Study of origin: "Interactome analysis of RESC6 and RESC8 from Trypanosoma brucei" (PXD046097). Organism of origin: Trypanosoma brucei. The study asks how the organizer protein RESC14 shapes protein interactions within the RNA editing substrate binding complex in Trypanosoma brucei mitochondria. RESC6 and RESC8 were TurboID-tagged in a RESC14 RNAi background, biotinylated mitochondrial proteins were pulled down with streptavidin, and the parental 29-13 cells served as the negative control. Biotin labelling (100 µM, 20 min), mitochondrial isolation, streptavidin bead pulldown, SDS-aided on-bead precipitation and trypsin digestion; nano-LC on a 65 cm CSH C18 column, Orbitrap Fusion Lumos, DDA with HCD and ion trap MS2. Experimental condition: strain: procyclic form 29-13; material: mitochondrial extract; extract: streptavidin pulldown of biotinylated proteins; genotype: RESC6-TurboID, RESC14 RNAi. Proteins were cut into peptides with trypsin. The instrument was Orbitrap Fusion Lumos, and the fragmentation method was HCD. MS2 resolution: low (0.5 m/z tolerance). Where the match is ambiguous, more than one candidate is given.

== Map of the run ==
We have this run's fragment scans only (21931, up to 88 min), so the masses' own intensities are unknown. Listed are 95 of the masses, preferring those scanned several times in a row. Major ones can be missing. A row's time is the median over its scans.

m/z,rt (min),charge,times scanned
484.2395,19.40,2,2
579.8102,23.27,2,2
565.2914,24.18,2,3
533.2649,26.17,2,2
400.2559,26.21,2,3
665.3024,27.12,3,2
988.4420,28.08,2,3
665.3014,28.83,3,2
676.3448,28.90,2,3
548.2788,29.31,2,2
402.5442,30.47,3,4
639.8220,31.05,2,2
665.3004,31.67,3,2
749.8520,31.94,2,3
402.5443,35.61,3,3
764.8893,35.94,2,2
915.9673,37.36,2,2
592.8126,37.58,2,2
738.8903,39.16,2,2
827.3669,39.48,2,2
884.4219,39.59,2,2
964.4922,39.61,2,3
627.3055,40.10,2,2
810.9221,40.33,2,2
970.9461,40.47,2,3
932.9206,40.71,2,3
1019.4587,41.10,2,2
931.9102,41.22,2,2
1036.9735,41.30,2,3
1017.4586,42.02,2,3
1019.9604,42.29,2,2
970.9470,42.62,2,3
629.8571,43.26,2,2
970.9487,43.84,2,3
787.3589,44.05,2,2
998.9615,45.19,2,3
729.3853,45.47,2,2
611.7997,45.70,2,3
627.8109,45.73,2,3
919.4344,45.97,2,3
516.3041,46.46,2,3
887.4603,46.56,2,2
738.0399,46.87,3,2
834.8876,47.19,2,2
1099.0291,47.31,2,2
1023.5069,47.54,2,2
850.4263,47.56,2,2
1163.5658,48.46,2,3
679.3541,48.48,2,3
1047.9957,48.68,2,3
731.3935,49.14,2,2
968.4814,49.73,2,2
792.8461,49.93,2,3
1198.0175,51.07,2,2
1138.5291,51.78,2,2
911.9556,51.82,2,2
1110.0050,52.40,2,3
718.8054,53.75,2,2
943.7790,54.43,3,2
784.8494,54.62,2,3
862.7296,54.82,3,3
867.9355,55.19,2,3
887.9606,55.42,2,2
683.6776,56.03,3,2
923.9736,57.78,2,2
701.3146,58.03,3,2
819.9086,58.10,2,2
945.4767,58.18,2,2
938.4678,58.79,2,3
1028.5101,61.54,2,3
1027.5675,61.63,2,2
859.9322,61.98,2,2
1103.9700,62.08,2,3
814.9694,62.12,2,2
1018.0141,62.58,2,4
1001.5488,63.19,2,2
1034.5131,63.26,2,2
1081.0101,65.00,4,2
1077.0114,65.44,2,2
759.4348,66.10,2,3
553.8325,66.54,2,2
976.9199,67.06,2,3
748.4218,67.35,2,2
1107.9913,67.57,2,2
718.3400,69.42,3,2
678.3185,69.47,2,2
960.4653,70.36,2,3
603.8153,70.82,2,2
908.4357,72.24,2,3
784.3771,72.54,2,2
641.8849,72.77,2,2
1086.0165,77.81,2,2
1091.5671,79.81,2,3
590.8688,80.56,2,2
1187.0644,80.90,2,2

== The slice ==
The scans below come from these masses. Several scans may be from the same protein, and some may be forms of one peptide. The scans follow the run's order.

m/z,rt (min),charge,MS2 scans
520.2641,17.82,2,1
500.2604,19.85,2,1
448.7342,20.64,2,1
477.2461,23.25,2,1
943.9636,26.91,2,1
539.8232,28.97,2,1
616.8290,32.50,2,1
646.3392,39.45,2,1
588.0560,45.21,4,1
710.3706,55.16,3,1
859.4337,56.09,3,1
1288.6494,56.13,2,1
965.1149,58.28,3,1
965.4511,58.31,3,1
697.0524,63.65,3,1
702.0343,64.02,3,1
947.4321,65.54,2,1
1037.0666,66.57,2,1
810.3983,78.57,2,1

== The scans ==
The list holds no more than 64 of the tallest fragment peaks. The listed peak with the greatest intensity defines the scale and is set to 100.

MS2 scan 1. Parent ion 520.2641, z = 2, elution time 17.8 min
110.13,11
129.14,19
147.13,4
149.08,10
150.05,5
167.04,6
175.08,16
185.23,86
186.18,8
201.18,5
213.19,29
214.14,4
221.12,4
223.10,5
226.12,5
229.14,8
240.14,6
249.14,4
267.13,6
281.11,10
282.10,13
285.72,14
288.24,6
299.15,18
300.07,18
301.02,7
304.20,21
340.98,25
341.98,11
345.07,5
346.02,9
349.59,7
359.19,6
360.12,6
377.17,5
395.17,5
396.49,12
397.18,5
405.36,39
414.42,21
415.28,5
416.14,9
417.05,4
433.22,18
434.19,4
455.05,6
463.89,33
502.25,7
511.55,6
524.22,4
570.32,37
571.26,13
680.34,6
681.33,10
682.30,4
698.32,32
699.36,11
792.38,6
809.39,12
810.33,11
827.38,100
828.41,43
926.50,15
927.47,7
Proposed sequence: LVEQHEER
ID confidence: 0.99
Protein: Uncharacterized protein (Tb07.27E10.650, Q57ZF6)
Marked peaks: 110.13 [immonium H]; 175.08 [y1]; 185.23 [a2]; 213.19 [b2]; 285.72 [y4^2]; 304.20 [y2]; 405.36 [y6-H2O^2]; 414.42 [y6^2]; 416.14 [y3-NH3]; 433.22 [y3]; 434.19 [y3 iso1]; 463.89 [y7^2]; 570.32 [y4]; 571.26 [y4 iso1]; 680.34 [y5-H2O]; 681.33 [y5-NH3]; 682.30 [y5-NH3 iso1]; 698.32 [y5]; 699.36 [y5 iso1]; 809.39 [y6-H2O]; 827.38 [y6]; 828.41 [y6 iso1]; 926.50 [y7]; 927.47 [y7 iso1]

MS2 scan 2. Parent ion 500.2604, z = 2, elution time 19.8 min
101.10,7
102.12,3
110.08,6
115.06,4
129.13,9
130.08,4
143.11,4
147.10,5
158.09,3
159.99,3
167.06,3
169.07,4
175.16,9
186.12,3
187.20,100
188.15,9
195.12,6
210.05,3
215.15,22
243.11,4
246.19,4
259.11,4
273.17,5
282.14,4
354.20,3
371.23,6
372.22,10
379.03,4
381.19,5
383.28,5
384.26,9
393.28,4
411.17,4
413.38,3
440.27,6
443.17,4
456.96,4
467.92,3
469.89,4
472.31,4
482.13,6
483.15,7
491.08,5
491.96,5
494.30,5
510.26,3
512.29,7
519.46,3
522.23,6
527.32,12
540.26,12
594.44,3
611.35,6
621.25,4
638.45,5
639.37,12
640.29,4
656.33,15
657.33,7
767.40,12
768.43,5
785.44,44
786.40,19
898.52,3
Proposed sequence: TLEESGHVK
ID confidence: 0.99
Protein: Uncharacterized protein (Tb03.26J7.740, Q580J9)
Marked peaks: 110.08 [immonium H]; 129.13 [y1-H2O]; 147.10 [y1]; 187.20 [a2]; 215.15 [b2]; 246.19 [y2]; 383.28 [y3]; 384.26 [y7-H2O^2]; 440.27 [y4]; 510.26 [y5-NH3]; 527.32 [y5]; 639.37 [y6-NH3]; 640.29 [y6-NH3 iso1]; 656.33 [y6]; 657.33 [y6 iso1]; 767.40 [y7-H2O]; 785.44 [y7]; 786.40 [y7 iso1]; 898.52 [y8]

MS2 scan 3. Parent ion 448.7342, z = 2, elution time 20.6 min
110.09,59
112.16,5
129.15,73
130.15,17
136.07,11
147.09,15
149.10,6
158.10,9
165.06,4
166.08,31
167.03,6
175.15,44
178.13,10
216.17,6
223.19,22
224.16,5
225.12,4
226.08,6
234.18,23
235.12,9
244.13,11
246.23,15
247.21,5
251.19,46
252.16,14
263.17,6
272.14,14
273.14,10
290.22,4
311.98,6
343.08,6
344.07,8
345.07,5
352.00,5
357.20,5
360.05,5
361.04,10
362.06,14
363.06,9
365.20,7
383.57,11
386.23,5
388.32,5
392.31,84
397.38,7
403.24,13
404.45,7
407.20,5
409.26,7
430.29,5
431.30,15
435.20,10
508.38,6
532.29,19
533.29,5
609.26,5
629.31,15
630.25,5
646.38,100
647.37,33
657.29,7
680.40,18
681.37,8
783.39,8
Proposed sequence: LHNEIDR
ID confidence: 0.99
Protein: Glutathione-S-transferase/glutaredoxin, putative (Tb07.28B13.560, Q57WG5)
Marked peaks: 110.09 [immonium H]; 158.10 [y1-NH3]; 175.15 [y1]; 223.19 [a2]; 234.18 [b2-NH3]; 251.19 [b2]; 272.14 [y2-H2O]; 290.22 [y2]; 365.20 [b3]; 386.23 [y3-NH3]; 392.31 [y6^2]; 403.24 [y3]; 532.29 [y4]; 533.29 [y4 iso1]; 629.31 [y5-NH3]; 630.25 [y5-NH3 iso1]; 646.38 [y5]; 647.37 [y5 iso1]; 783.39 [y6]

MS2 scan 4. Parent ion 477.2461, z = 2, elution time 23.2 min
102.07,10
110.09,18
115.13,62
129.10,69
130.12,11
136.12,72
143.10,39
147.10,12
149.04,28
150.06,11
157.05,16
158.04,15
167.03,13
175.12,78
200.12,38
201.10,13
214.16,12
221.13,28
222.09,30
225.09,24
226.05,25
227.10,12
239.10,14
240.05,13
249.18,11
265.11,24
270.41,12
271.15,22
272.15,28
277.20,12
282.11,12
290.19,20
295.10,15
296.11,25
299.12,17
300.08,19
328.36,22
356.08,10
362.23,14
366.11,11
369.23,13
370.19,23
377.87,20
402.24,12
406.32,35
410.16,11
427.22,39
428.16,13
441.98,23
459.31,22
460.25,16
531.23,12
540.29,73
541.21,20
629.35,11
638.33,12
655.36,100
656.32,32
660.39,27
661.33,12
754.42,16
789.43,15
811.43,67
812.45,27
Proposed sequence: AAGVDLHDR
ID confidence: 0.99
Protein: Citrate synthase (Tb10.05.0150, Q388Q5)
Marked peaks: 110.09 [immonium H]; 115.13 [a2]; 143.10 [b2]; 175.12 [y1]; 200.12 [b3]; 272.15 [y2-H2O]; 290.19 [y2]; 299.12 [b4]; 328.36 [y5^2]; 377.87 [y6^2]; 406.32 [y7^2]; 410.16 [y3-NH3]; 427.22 [y3]; 428.16 [y3 iso1]; 441.98 [y8^2]; 540.29 [y4]; 541.21 [y4 iso1]; 638.33 [y5-NH3]; 655.36 [y5]; 656.32 [y5 iso1]; 754.42 [y6]; 811.43 [y7]; 812.45 [y7 iso1]

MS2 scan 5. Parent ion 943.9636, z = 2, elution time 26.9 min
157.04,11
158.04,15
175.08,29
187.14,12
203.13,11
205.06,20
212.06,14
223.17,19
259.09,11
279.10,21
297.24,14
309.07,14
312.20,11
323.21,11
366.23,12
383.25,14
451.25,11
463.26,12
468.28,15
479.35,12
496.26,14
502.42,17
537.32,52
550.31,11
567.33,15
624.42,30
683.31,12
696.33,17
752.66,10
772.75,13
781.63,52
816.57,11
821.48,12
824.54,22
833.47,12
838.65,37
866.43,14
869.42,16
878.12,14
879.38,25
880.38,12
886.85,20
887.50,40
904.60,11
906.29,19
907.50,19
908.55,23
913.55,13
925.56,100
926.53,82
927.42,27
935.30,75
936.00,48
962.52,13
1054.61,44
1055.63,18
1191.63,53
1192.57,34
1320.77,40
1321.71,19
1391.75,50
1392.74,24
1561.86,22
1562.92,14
Proposed sequence: NPNGLAEHETSLSPQHR
ID confidence: 0.99
Protein: Uncharacterized protein (Tb07.27E10.650, Q57ZF6)
Marked peaks: 175.08 [y1]; 212.06 [b2]; 312.20 [y2]; 366.23 [b4-NH3]; 383.25 [b4]; 463.26 [y8^2]; 468.28 [a5]; 479.35 [b5-NH3]; 496.26 [b5]; 537.32 [y4]; 550.31 [b6-NH3]; 567.33 [b6]; 624.42 [y5]; 696.33 [b7]; 781.63 [y14^2]; 824.54 [y7]; 833.47 [b8]; 838.65 [y15^2]; 878.12 [y16-H2O^2]; 907.50 [y8-H2O]; 908.55 [y8-NH3]; 925.56 [y8]; 935.30 [precursor-H2O^2]; 962.52 [b9]; 1054.61 [y9]; 1055.63 [y9 iso1]; 1191.63 [y10]; 1192.57 [y10 iso1]; 1320.77 [y11]; 1321.71 [y11 iso1]; 1391.75 [y12]; 1392.74 [y12 iso1]; 1561.86 [y14]; 1562.92 [y14 iso1]

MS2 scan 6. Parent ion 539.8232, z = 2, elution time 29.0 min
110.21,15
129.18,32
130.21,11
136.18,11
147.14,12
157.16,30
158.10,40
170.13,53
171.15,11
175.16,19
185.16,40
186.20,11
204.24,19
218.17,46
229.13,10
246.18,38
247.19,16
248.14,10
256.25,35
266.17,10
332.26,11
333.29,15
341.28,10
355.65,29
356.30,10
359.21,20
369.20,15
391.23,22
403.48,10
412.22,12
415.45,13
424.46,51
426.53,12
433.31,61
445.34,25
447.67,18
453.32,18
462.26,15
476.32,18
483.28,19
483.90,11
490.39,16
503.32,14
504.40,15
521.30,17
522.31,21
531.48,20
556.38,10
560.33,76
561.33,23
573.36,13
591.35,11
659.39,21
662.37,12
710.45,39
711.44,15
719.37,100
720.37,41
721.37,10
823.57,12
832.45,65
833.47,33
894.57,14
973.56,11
Proposed sequence: LAAIHQLQGK
ID confidence: 0.99
Protein: Uncharacterized protein (Tb03.26J7.740, Q580J9)
Marked peaks: 110.21 [immonium H]; 129.18 [y1-H2O]; 147.14 [y1]; 157.16 [a2]; 185.16 [b2]; 204.24 [y2]; 256.25 [b3]; 332.26 [y3]; 341.28 [a4]; 369.20 [b4]; 445.34 [y4]; 483.28 [y9^2]; 556.38 [y5-NH3]; 573.36 [y5]; 710.45 [y6]; 711.44 [y6 iso1]; 823.57 [y7]; 894.57 [y8]

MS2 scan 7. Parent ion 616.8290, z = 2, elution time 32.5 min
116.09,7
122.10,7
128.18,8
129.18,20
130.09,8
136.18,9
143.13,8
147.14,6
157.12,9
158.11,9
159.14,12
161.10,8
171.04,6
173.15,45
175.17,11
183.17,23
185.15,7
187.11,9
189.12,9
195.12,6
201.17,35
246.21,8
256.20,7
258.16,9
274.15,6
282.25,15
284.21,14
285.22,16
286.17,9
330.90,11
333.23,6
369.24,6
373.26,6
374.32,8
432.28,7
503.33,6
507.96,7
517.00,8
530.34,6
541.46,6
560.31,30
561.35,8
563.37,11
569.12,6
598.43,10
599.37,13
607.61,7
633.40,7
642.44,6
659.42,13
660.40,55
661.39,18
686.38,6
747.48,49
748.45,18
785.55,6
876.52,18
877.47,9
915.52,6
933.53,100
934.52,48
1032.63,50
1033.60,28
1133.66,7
Proposed sequence: VTVGESPSLTSR
ID confidence: 0.99
Protein: Uncharacterized protein (Tb07.27E10.650, Q57ZF6)
Marked peaks: 157.12 [y1-H2O]; 173.15 [a2]; 175.17 [y1]; 183.17 [b2-H2O]; 201.17 [b2]; 282.25 [b3-H2O]; 330.90 [y6^2]; 374.32 [y7^2]; 507.96 [y10-H2O^2]; 517.00 [y10^2]; 563.37 [y5]; 660.40 [y6]; 661.39 [y6 iso1]; 747.48 [y7]; 748.45 [y7 iso1]; 876.52 [y8]; 877.47 [y8 iso1]; 915.52 [y9-H2O]; 933.53 [y9]; 934.52 [y9 iso1]; 1032.63 [y10]; 1033.60 [y10 iso1]; 1133.66 [y11]

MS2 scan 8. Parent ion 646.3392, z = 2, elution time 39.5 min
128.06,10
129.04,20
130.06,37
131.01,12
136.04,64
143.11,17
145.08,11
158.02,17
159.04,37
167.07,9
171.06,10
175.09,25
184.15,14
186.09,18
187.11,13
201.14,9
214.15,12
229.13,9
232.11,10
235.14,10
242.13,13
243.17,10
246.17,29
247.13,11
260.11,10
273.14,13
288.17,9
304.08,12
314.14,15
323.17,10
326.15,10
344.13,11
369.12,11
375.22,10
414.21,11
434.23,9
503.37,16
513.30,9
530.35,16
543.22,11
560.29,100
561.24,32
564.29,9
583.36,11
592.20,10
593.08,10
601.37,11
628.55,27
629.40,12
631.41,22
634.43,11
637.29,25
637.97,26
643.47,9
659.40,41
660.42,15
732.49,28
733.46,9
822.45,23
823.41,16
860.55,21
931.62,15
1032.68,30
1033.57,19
Proposed sequence: QMTAQTTLLER
ID confidence: 0.99
Protein: SURF1-like protein (Tb11.02.2280, Q385U9)
Marked peaks: 175.09 [y1]; 232.11 [a2]; 242.13 [b2-H2O]; 260.11 [b2]; 304.08 [y2]; 344.13 [b3-NH3]; 414.21 [b4-H2O]; 513.30 [y4-NH3]; 530.35 [y4]; 560.29 [b5]; 561.24 [b5 iso1]; 631.41 [y5]; 637.29 [precursor-H2O^2]; 732.49 [y6]; 733.46 [y6 iso1]; 860.55 [y7]; 931.62 [y8]; 1032.68 [y9]; 1033.57 [y9 iso1]

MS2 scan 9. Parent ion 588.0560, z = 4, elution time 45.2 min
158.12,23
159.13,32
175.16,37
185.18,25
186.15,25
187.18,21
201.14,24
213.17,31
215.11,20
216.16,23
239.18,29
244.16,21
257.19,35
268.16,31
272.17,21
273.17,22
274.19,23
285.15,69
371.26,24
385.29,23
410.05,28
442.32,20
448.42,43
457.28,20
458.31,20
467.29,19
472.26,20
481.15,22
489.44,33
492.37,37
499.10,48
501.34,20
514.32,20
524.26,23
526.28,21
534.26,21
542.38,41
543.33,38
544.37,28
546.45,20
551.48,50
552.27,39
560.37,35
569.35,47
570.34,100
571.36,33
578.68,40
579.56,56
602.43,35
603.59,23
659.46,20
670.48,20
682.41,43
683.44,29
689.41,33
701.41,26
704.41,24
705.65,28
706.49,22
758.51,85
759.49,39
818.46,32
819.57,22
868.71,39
Proposed sequence: FHGGSKPDLADLDTHGVLQSVR
ID confidence: 0.99
Protein: Glutathione-S-transferase/glutaredoxin, putative (Tb07.28B13.560, Q57WG5)
Marked peaks: 158.12 [y1-NH3]; 175.16 [y1]; 257.19 [a2]; 274.19 [y2]; 285.15 [b2]; 371.26 [a4]; 448.42 [y8^2]; 472.26 [y4-NH3]; 489.44 [y4]; 579.56 [y16^3]; 602.43 [y5]; 670.48 [y12^2]; 689.41 [y20^3]; 701.41 [y6]; 758.51 [y7]; 759.49 [y7 iso1]; 868.71 [y16^2]

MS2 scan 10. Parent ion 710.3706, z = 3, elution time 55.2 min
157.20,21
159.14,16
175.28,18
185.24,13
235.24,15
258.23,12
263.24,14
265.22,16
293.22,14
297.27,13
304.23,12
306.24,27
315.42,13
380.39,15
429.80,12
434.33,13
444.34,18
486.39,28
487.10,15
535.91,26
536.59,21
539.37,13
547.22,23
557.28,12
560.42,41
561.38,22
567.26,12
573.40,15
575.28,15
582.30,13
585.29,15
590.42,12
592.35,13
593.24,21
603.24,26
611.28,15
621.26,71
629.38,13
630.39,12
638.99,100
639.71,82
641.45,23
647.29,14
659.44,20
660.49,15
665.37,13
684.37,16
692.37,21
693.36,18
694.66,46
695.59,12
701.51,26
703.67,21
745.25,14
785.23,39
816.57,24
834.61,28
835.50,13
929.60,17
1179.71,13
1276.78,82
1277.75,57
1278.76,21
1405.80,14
Proposed sequence: GVTGFVYEPSYLDKEVGIR
ID confidence: 0.99
Protein: Citrate synthase (Tb10.05.0150, Q388Q5)
Marked peaks: 157.20 [b2]; 175.28 [y1]; 258.23 [b3]; 297.27 [b4-H2O]; 434.33 [a5]; 444.34 [y4]; 547.22 [y9^2]; 573.40 [y5]; 590.42 [y10^2]; 638.99 [y11^2]; 694.66 [y12-H2O^2]; 701.51 [y6]; 703.67 [y12^2]; 785.23 [y13^2]; 816.57 [y7]; 834.61 [y14^2 or b15-H2O^2]; 929.60 [y8]; 1179.71 [y10]; 1276.78 [y11]; 1277.75 [y11 iso1]; 1405.80 [y12]

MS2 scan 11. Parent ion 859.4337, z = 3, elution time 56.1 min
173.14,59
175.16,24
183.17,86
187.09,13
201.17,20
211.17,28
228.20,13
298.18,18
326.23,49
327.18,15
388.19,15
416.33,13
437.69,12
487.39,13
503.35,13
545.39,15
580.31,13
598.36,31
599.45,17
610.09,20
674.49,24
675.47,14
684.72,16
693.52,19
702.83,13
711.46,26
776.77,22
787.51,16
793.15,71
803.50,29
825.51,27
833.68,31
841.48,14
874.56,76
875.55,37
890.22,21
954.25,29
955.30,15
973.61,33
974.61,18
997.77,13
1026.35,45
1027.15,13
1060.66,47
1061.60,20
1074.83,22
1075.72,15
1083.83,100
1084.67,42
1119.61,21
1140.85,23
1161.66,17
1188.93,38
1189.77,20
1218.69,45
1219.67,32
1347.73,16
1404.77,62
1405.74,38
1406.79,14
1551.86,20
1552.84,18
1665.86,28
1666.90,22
Proposed sequence: SLPIDGSGAINFGEGTSVAEEELKR
ID confidence: 0.99
Protein: Uncharacterized protein (Tb07.27E10.650, Q57ZF6)
Marked peaks: 173.14 [a2]; 175.16 [y1]; 183.17 [b2-H2O]; 201.17 [b2]; 298.18 [b3]; 416.33 [y3]; 487.39 [y8^2]; 545.39 [y4]; 610.09 [y11^2]; 674.49 [y5]; 684.72 [y20^3]; 702.83 [y13^2]; 776.77 [y14^2]; 793.15 [y23^3]; 803.50 [y6]; 833.68 [y15^2]; 874.56 [y7]; 875.55 [y7 iso1]; 890.22 [y16^2]; 954.25 [y18^2]; 973.61 [y8]; 974.61 [y8 iso1]; 997.77 [y19^2]; 1026.35 [y20^2]; 1060.66 [y9]; 1061.60 [y9 iso1]; 1083.83 [y21^2]; 1161.66 [y10]; 1188.93 [y23^2]; 1218.69 [y11]; 1219.67 [y11 iso1]; 1347.73 [y12]; 1404.77 [y13]; 1405.74 [y13 iso1]; 1551.86 [y14]; 1552.84 [y14 iso1]; 1665.86 [y15]; 1666.90 [y15 iso1]

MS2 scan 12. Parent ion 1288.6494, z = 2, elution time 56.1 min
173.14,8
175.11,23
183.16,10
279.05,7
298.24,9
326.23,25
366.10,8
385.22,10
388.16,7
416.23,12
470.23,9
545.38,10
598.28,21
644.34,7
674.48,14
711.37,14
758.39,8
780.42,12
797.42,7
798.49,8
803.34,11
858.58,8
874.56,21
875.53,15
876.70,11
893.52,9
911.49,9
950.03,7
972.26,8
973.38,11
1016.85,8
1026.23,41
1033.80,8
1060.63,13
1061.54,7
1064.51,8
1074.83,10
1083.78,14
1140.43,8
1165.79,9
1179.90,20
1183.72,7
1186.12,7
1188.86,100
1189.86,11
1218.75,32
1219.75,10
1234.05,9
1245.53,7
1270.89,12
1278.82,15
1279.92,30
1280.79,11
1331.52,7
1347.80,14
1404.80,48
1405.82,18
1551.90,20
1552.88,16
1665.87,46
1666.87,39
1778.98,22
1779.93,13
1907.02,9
Same neutral mass as scan 11, at another charge and at about the same time. The peaks in common include scan 11's y11, y12, y13, y14, y15, y20^2, y21^2 and y23^2.
Proposed sequence: SLPIDGSGAINFGEGTSVAEEELKR
ID confidence: 0.99
Protein: Uncharacterized protein (Tb07.27E10.650, Q57ZF6)
Marked peaks: 173.14 [a2]; 175.11 [y1]; 183.16 [b2-H2O]; 298.24 [b3]; 545.38 [y4]; 674.48 [y5]; 780.42 [b9-H2O]; 798.49 [b9]; 874.56 [y7]; 875.53 [y7 iso1]; 893.52 [b10-H2O]; 911.49 [b10]; 1026.23 [y20^2]; 1060.63 [y9]; 1061.54 [y9 iso1]; 1074.83 [y21-H2O^2]; 1083.78 [y21^2]; 1140.43 [y22^2]; 1179.90 [y23-H2O^2]; 1188.86 [y23^2]; 1218.75 [y11]; 1219.75 [y11 iso1]; 1245.53 [y24^2]; 1279.92 [precursor-H2O^2]; 1347.80 [y12]; 1404.80 [y13]; 1405.82 [y13 iso1]; 1551.90 [y14]; 1552.88 [y14 iso1]; 1665.87 [y15]; 1666.87 [y15 iso1]; 1778.98 [y16]; 1779.93 [y16 iso1]; 1907.02 [y18]

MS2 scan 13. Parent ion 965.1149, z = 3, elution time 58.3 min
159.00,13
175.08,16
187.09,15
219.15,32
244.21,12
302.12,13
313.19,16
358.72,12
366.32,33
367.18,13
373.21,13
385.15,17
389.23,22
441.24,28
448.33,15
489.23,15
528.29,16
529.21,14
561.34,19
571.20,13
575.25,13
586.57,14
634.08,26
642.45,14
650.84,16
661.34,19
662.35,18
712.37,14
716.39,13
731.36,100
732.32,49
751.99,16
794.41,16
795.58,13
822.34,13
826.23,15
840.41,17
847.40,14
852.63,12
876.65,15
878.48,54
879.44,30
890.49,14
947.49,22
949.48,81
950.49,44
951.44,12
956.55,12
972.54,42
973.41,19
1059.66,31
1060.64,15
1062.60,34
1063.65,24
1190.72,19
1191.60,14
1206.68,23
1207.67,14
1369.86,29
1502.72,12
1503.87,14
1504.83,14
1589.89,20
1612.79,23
Proposed sequence: GEDVTASGGDGASTVSPSQQIAFPWSADR
ID confidence: 0.90
Protein: Uncharacterized protein (Tb07.27E10.650, Q57ZF6)
Marked peaks: 175.08 [y1]; 187.09 [b2]; 302.12 [b3]; 366.32 [y6^2]; 373.21 [a4]; 448.33 [y4]; 731.36 [y6]; 732.32 [y6 iso1]; 751.99 [y13^2]; 852.63 [b19^2]; 878.48 [y7]; 879.44 [y7 iso1]; 949.48 [y8]; 950.49 [y8 iso1]; 972.54 [b21^2]; 1062.60 [y9]; 1063.65 [y9 iso1]; 1190.72 [y10]; 1191.60 [y10 iso1]; 1502.72 [y13]; 1589.89 [y14]

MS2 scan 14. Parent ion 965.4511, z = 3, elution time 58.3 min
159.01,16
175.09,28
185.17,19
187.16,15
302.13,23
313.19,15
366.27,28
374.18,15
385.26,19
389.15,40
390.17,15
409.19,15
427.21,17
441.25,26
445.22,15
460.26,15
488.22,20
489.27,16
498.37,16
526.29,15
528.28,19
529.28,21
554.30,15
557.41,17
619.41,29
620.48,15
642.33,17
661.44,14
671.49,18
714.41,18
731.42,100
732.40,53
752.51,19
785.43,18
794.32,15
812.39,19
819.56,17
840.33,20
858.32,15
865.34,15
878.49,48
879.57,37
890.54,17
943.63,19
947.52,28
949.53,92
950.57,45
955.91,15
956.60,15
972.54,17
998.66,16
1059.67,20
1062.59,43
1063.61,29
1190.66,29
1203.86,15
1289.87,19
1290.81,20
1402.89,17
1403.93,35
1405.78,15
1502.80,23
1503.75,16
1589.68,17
Proposed sequence: GEDVTASGGDGASTVSPSQQIAFPWSADR isolated at M+1
ID confidence: 0.90
Protein: Uncharacterized protein (Tb07.27E10.650, Q57ZF6)
Marked peaks: 175.09 [y1]; 187.16 [b2]; 302.13 [b3]; 366.27 [y6^2]; 642.33 [b7-H2O]; 714.41 [y6-NH3]; 731.42 [y6]; 732.40 [y6 iso1]; 878.49 [y7]; 949.53 [y8]; 950.57 [y8 iso1]; 1062.59 [y9]; 1063.61 [y9 iso1]; 1190.66 [y10]; 1405.78 [y12]; 1502.80 [y13]; 1503.75 [y13 iso1]; 1589.68 [y14]

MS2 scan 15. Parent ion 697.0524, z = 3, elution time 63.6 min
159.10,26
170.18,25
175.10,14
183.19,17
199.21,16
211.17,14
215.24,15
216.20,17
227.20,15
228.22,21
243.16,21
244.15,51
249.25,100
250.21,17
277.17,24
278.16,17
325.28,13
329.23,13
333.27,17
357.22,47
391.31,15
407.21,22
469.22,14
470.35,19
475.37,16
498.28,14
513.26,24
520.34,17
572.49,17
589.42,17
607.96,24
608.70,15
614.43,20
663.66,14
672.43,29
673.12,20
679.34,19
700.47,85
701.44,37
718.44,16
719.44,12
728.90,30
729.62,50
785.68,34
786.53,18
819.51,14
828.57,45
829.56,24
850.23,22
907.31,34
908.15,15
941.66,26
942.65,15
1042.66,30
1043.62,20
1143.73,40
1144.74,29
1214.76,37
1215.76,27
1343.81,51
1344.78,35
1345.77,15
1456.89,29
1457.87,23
Proposed sequence: LYNEIIEATTIKPWLER
ID confidence: 0.99
Protein: Glutathione-S-transferase/glutaredoxin, putative (Tb07.28B13.560, Q57WG5)
Marked peaks: 159.10 [immonium W]; 175.10 [y1]; 249.25 [a2]; 277.17 [b2]; 391.31 [b3]; 520.34 [b4]; 572.49 [y9^2]; 607.96 [y10^2]; 672.43 [y11^2]; 700.47 [y5]; 701.44 [y5 iso1]; 718.44 [a6]; 728.90 [y12^2]; 785.68 [y13^2]; 828.57 [y6]; 829.56 [y6 iso1]; 850.23 [y14^2]; 907.31 [y15^2]; 941.66 [y7]; 942.65 [y7 iso1]; 1042.66 [y8]; 1043.62 [y8 iso1]; 1143.73 [y9]; 1144.74 [y9 iso1]; 1214.76 [y10]; 1215.76 [y10 iso1]; 1343.81 [y11]; 1344.78 [y11 iso1]; 1456.89 [y12]; 1457.87 [y12 iso1]

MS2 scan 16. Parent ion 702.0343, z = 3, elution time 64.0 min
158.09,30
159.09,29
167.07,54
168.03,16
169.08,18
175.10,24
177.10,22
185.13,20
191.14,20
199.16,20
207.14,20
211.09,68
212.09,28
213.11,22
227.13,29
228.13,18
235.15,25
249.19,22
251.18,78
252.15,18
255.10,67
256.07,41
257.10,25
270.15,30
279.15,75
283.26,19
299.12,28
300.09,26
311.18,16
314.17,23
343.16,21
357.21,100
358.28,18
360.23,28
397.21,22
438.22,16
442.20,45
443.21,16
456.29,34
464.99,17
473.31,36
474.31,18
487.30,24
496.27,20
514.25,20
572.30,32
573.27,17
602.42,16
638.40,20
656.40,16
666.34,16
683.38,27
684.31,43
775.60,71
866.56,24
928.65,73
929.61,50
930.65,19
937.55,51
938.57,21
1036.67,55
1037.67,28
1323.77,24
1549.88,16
Proposed sequence: MFYIPESTVVATYDAIRK
ID confidence: 0.99
Protein: Uncharacterized protein (Tb07.27E10.650, Q57ZF6)
Marked peaks: 251.18 [a2]; 279.15 [b2]; 442.20 [b3]; 443.21 [b3 iso1]; 487.30 [y4]; 602.42 [y5]; 775.60 [y14^2]; 866.56 [y7]; 937.55 [y8]; 938.57 [y8 iso1]; 1036.67 [y9]; 1037.67 [y9 iso1]; 1323.77 [y12]; 1549.88 [y14]

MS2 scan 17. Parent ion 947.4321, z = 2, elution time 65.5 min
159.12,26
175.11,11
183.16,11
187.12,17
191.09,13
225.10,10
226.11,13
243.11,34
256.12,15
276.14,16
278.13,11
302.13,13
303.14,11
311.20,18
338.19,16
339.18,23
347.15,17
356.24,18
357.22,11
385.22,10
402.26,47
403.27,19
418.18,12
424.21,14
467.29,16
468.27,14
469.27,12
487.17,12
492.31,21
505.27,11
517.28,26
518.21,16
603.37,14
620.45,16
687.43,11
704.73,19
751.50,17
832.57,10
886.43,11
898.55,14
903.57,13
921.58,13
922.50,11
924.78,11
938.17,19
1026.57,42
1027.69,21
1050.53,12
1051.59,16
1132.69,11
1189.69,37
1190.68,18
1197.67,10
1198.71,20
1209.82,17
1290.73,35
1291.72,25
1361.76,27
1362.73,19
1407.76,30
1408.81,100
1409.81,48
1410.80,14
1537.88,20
Proposed sequence: SVDC(+57.02)AATYGAFMQTIMK
ID confidence: 0.99
Protein: Uncharacterized protein (Tb07.27E10.650, Q57ZF6)
Marked peaks: 159.12 [a2]; 187.12 [b2]; 278.13 [y2]; 302.13 [b3]; 492.31 [y4]; 505.27 [a5]; 603.37 [y5-NH3]; 620.45 [y5]; 687.43 [b7-H2O]; 751.50 [y6]; 898.55 [y7]; 1026.57 [y9]; 1027.69 [y9 iso1]; 1189.69 [y10]; 1190.68 [y10 iso1]; 1290.73 [y11]; 1291.72 [y11 iso1]; 1361.76 [y12]; 1362.73 [y12 iso1]

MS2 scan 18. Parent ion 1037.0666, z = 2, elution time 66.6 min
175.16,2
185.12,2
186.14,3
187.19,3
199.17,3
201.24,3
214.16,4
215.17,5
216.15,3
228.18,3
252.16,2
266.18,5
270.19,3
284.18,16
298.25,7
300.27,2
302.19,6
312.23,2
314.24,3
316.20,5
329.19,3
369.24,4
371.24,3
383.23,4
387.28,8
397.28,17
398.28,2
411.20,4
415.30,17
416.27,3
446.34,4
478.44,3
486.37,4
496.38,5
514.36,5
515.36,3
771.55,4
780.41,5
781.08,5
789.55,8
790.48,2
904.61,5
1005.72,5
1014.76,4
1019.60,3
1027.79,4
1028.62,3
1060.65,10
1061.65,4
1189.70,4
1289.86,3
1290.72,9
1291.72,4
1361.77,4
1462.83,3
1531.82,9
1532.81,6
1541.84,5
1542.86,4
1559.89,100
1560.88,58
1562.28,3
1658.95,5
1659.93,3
Proposed sequence: VTTLVPTATEGVDTLEASLR
ID confidence: 0.90
Protein: Uncharacterized protein (Tb03.26J7.740, Q580J9)
Marked peaks: 175.16 [y1]; 201.24 [b2]; 270.19 [y2-H2O]; 284.18 [b3-H2O]; 302.19 [b3]; 387.28 [a4]; 397.28 [b4-H2O]; 415.30 [b4]; 416.27 [b4 iso1]; 446.34 [y4]; 486.37 [a5]; 496.38 [b5-H2O]; 514.36 [b5]; 789.55 [y7]; 790.48 [y7 iso1]; 904.61 [y8]; 1060.65 [y10]; 1061.65 [y10 iso1]; 1189.70 [y11]; 1290.72 [y12]; 1291.72 [y12 iso1]; 1361.77 [y13]; 1462.83 [y14]; 1541.84 [y15-H2O]; 1559.89 [y15]; 1560.88 [y15 iso1]; 1658.95 [y16]; 1659.93 [y16 iso1]

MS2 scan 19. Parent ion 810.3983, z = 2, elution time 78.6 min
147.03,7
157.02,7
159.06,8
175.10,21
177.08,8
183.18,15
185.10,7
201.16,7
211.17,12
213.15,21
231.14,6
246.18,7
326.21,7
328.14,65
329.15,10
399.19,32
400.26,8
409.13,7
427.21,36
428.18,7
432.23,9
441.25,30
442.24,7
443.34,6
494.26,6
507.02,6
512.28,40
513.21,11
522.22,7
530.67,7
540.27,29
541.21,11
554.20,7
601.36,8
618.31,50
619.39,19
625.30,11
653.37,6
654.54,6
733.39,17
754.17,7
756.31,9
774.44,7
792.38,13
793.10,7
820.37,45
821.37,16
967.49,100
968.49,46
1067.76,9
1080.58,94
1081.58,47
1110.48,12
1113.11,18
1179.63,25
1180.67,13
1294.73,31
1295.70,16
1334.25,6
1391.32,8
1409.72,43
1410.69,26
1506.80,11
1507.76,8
Proposed sequence: LPDDVLFSDWWAR
ID confidence: 0.99
Protein: Uncharacterized protein (Tb03.26J7.740, Q580J9)
Marked peaks: 159.06 [immonium W]; 175.10 [y1]; 183.18 [a2]; 211.17 [b2]; 246.18 [y2]; 326.21 [b3]; 432.23 [y3]; 441.25 [b4]; 442.24 [b4 iso1]; 512.28 [a5]; 522.22 [b5-H2O]; 540.27 [b5]; 541.21 [b5 iso1]; 601.36 [y4-NH3]; 618.31 [y4]; 619.39 [y4 iso1]; 653.37 [b6]; 733.39 [y5]; 754.17 [y12^2]; 820.37 [y6]; 821.37 [y6 iso1]; 967.49 [y7]; 968.49 [y7 iso1]; 1080.58 [y8]; 1081.58 [y8 iso1]; 1179.63 [y9]; 1180.67 [y9 iso1]; 1294.73 [y10]; 1295.70 [y10 iso1]; 1409.72 [y11]; 1410.69 [y11 iso1]; 1506.80 [y12]; 1507.76 [y12 iso1]

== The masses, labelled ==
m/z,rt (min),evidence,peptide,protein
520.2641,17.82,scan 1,LVEQHEER,Tb07.27E10.650
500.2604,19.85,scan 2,TLEESGHVK,Tb03.26J7.740
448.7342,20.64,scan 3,LHNEIDR,Tb07.28B13.560
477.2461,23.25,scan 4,AAGVDLHDR,Citrate synthase (Q388Q5)
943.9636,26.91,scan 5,NPNGLAEHETSLSPQHR,Tb07.27E10.650
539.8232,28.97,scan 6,LAAIHQLQGK,Tb03.26J7.740
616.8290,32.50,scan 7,VTVGESPSLTSR,Tb07.27E10.650
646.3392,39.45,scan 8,QMTAQTTLLER,SURF1-like protein (Q385U9)
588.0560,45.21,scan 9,FHGGSKPDLADLDTHGVLQSVR,Tb07.28B13.560
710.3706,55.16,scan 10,GVTGFVYEPSYLDKEVGIR,Citrate synthase (Q388Q5)
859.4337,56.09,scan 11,SLPIDGSGAINFGEGTSVAEEELKR,Tb07.27E10.650
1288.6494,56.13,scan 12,SLPIDGSGAINFGEGTSVAEEELKR,Tb07.27E10.650
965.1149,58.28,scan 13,GEDVTASGGDGASTVSPSQQIAFPWSADR,Tb07.27E10.650
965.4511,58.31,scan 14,GEDVTASGGDGASTVSPSQQIAFPWSADR isolated at M+1,Tb07.27E10.650
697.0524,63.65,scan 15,LYNEIIEATTIKPWLER,Tb07.28B13.560
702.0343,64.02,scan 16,MFYIPESTVVATYDAIRK,Tb07.27E10.650
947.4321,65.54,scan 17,SVDC(+57.02)AATYGAFMQTIMK,Tb07.27E10.650
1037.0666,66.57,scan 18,VTTLVPTATEGVDTLEASLR,Tb03.26J7.740
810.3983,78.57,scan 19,LPDDVLFSDWWAR,Tb03.26J7.740

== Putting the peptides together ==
- Scans 1, 5, 7, 11, 12, 13, 14, 16 and 17: 7 peptides of Uncharacterized protein (Tb07.27E10.650, Q57ZF6). These scans cover residues 82-98, 111-118, 154-182, 225-267, 434-445 and 531-547 of its 771 residues.
- Scans 2, 6, 18 and 19: 4 peptides of Uncharacterized protein (Tb03.26J7.740, Q580J9). These scans cover residues 17-36, 195-207, 383-391 and 533-542 of its 608 residues.
- Scans 3, 9 and 15: 3 peptides of Glutathione-S-transferase/glutaredoxin, putative (Tb07.28B13.560, Q57WG5). These scans cover residues 239-245, 258-279 and 283-299 of its 312 residues.
- Scans 4 and 10: 2 peptides of Citrate synthase (Tb10.05.0150, Q388Q5). These scans cover residues 81-99 and 333-341 of its 484 residues.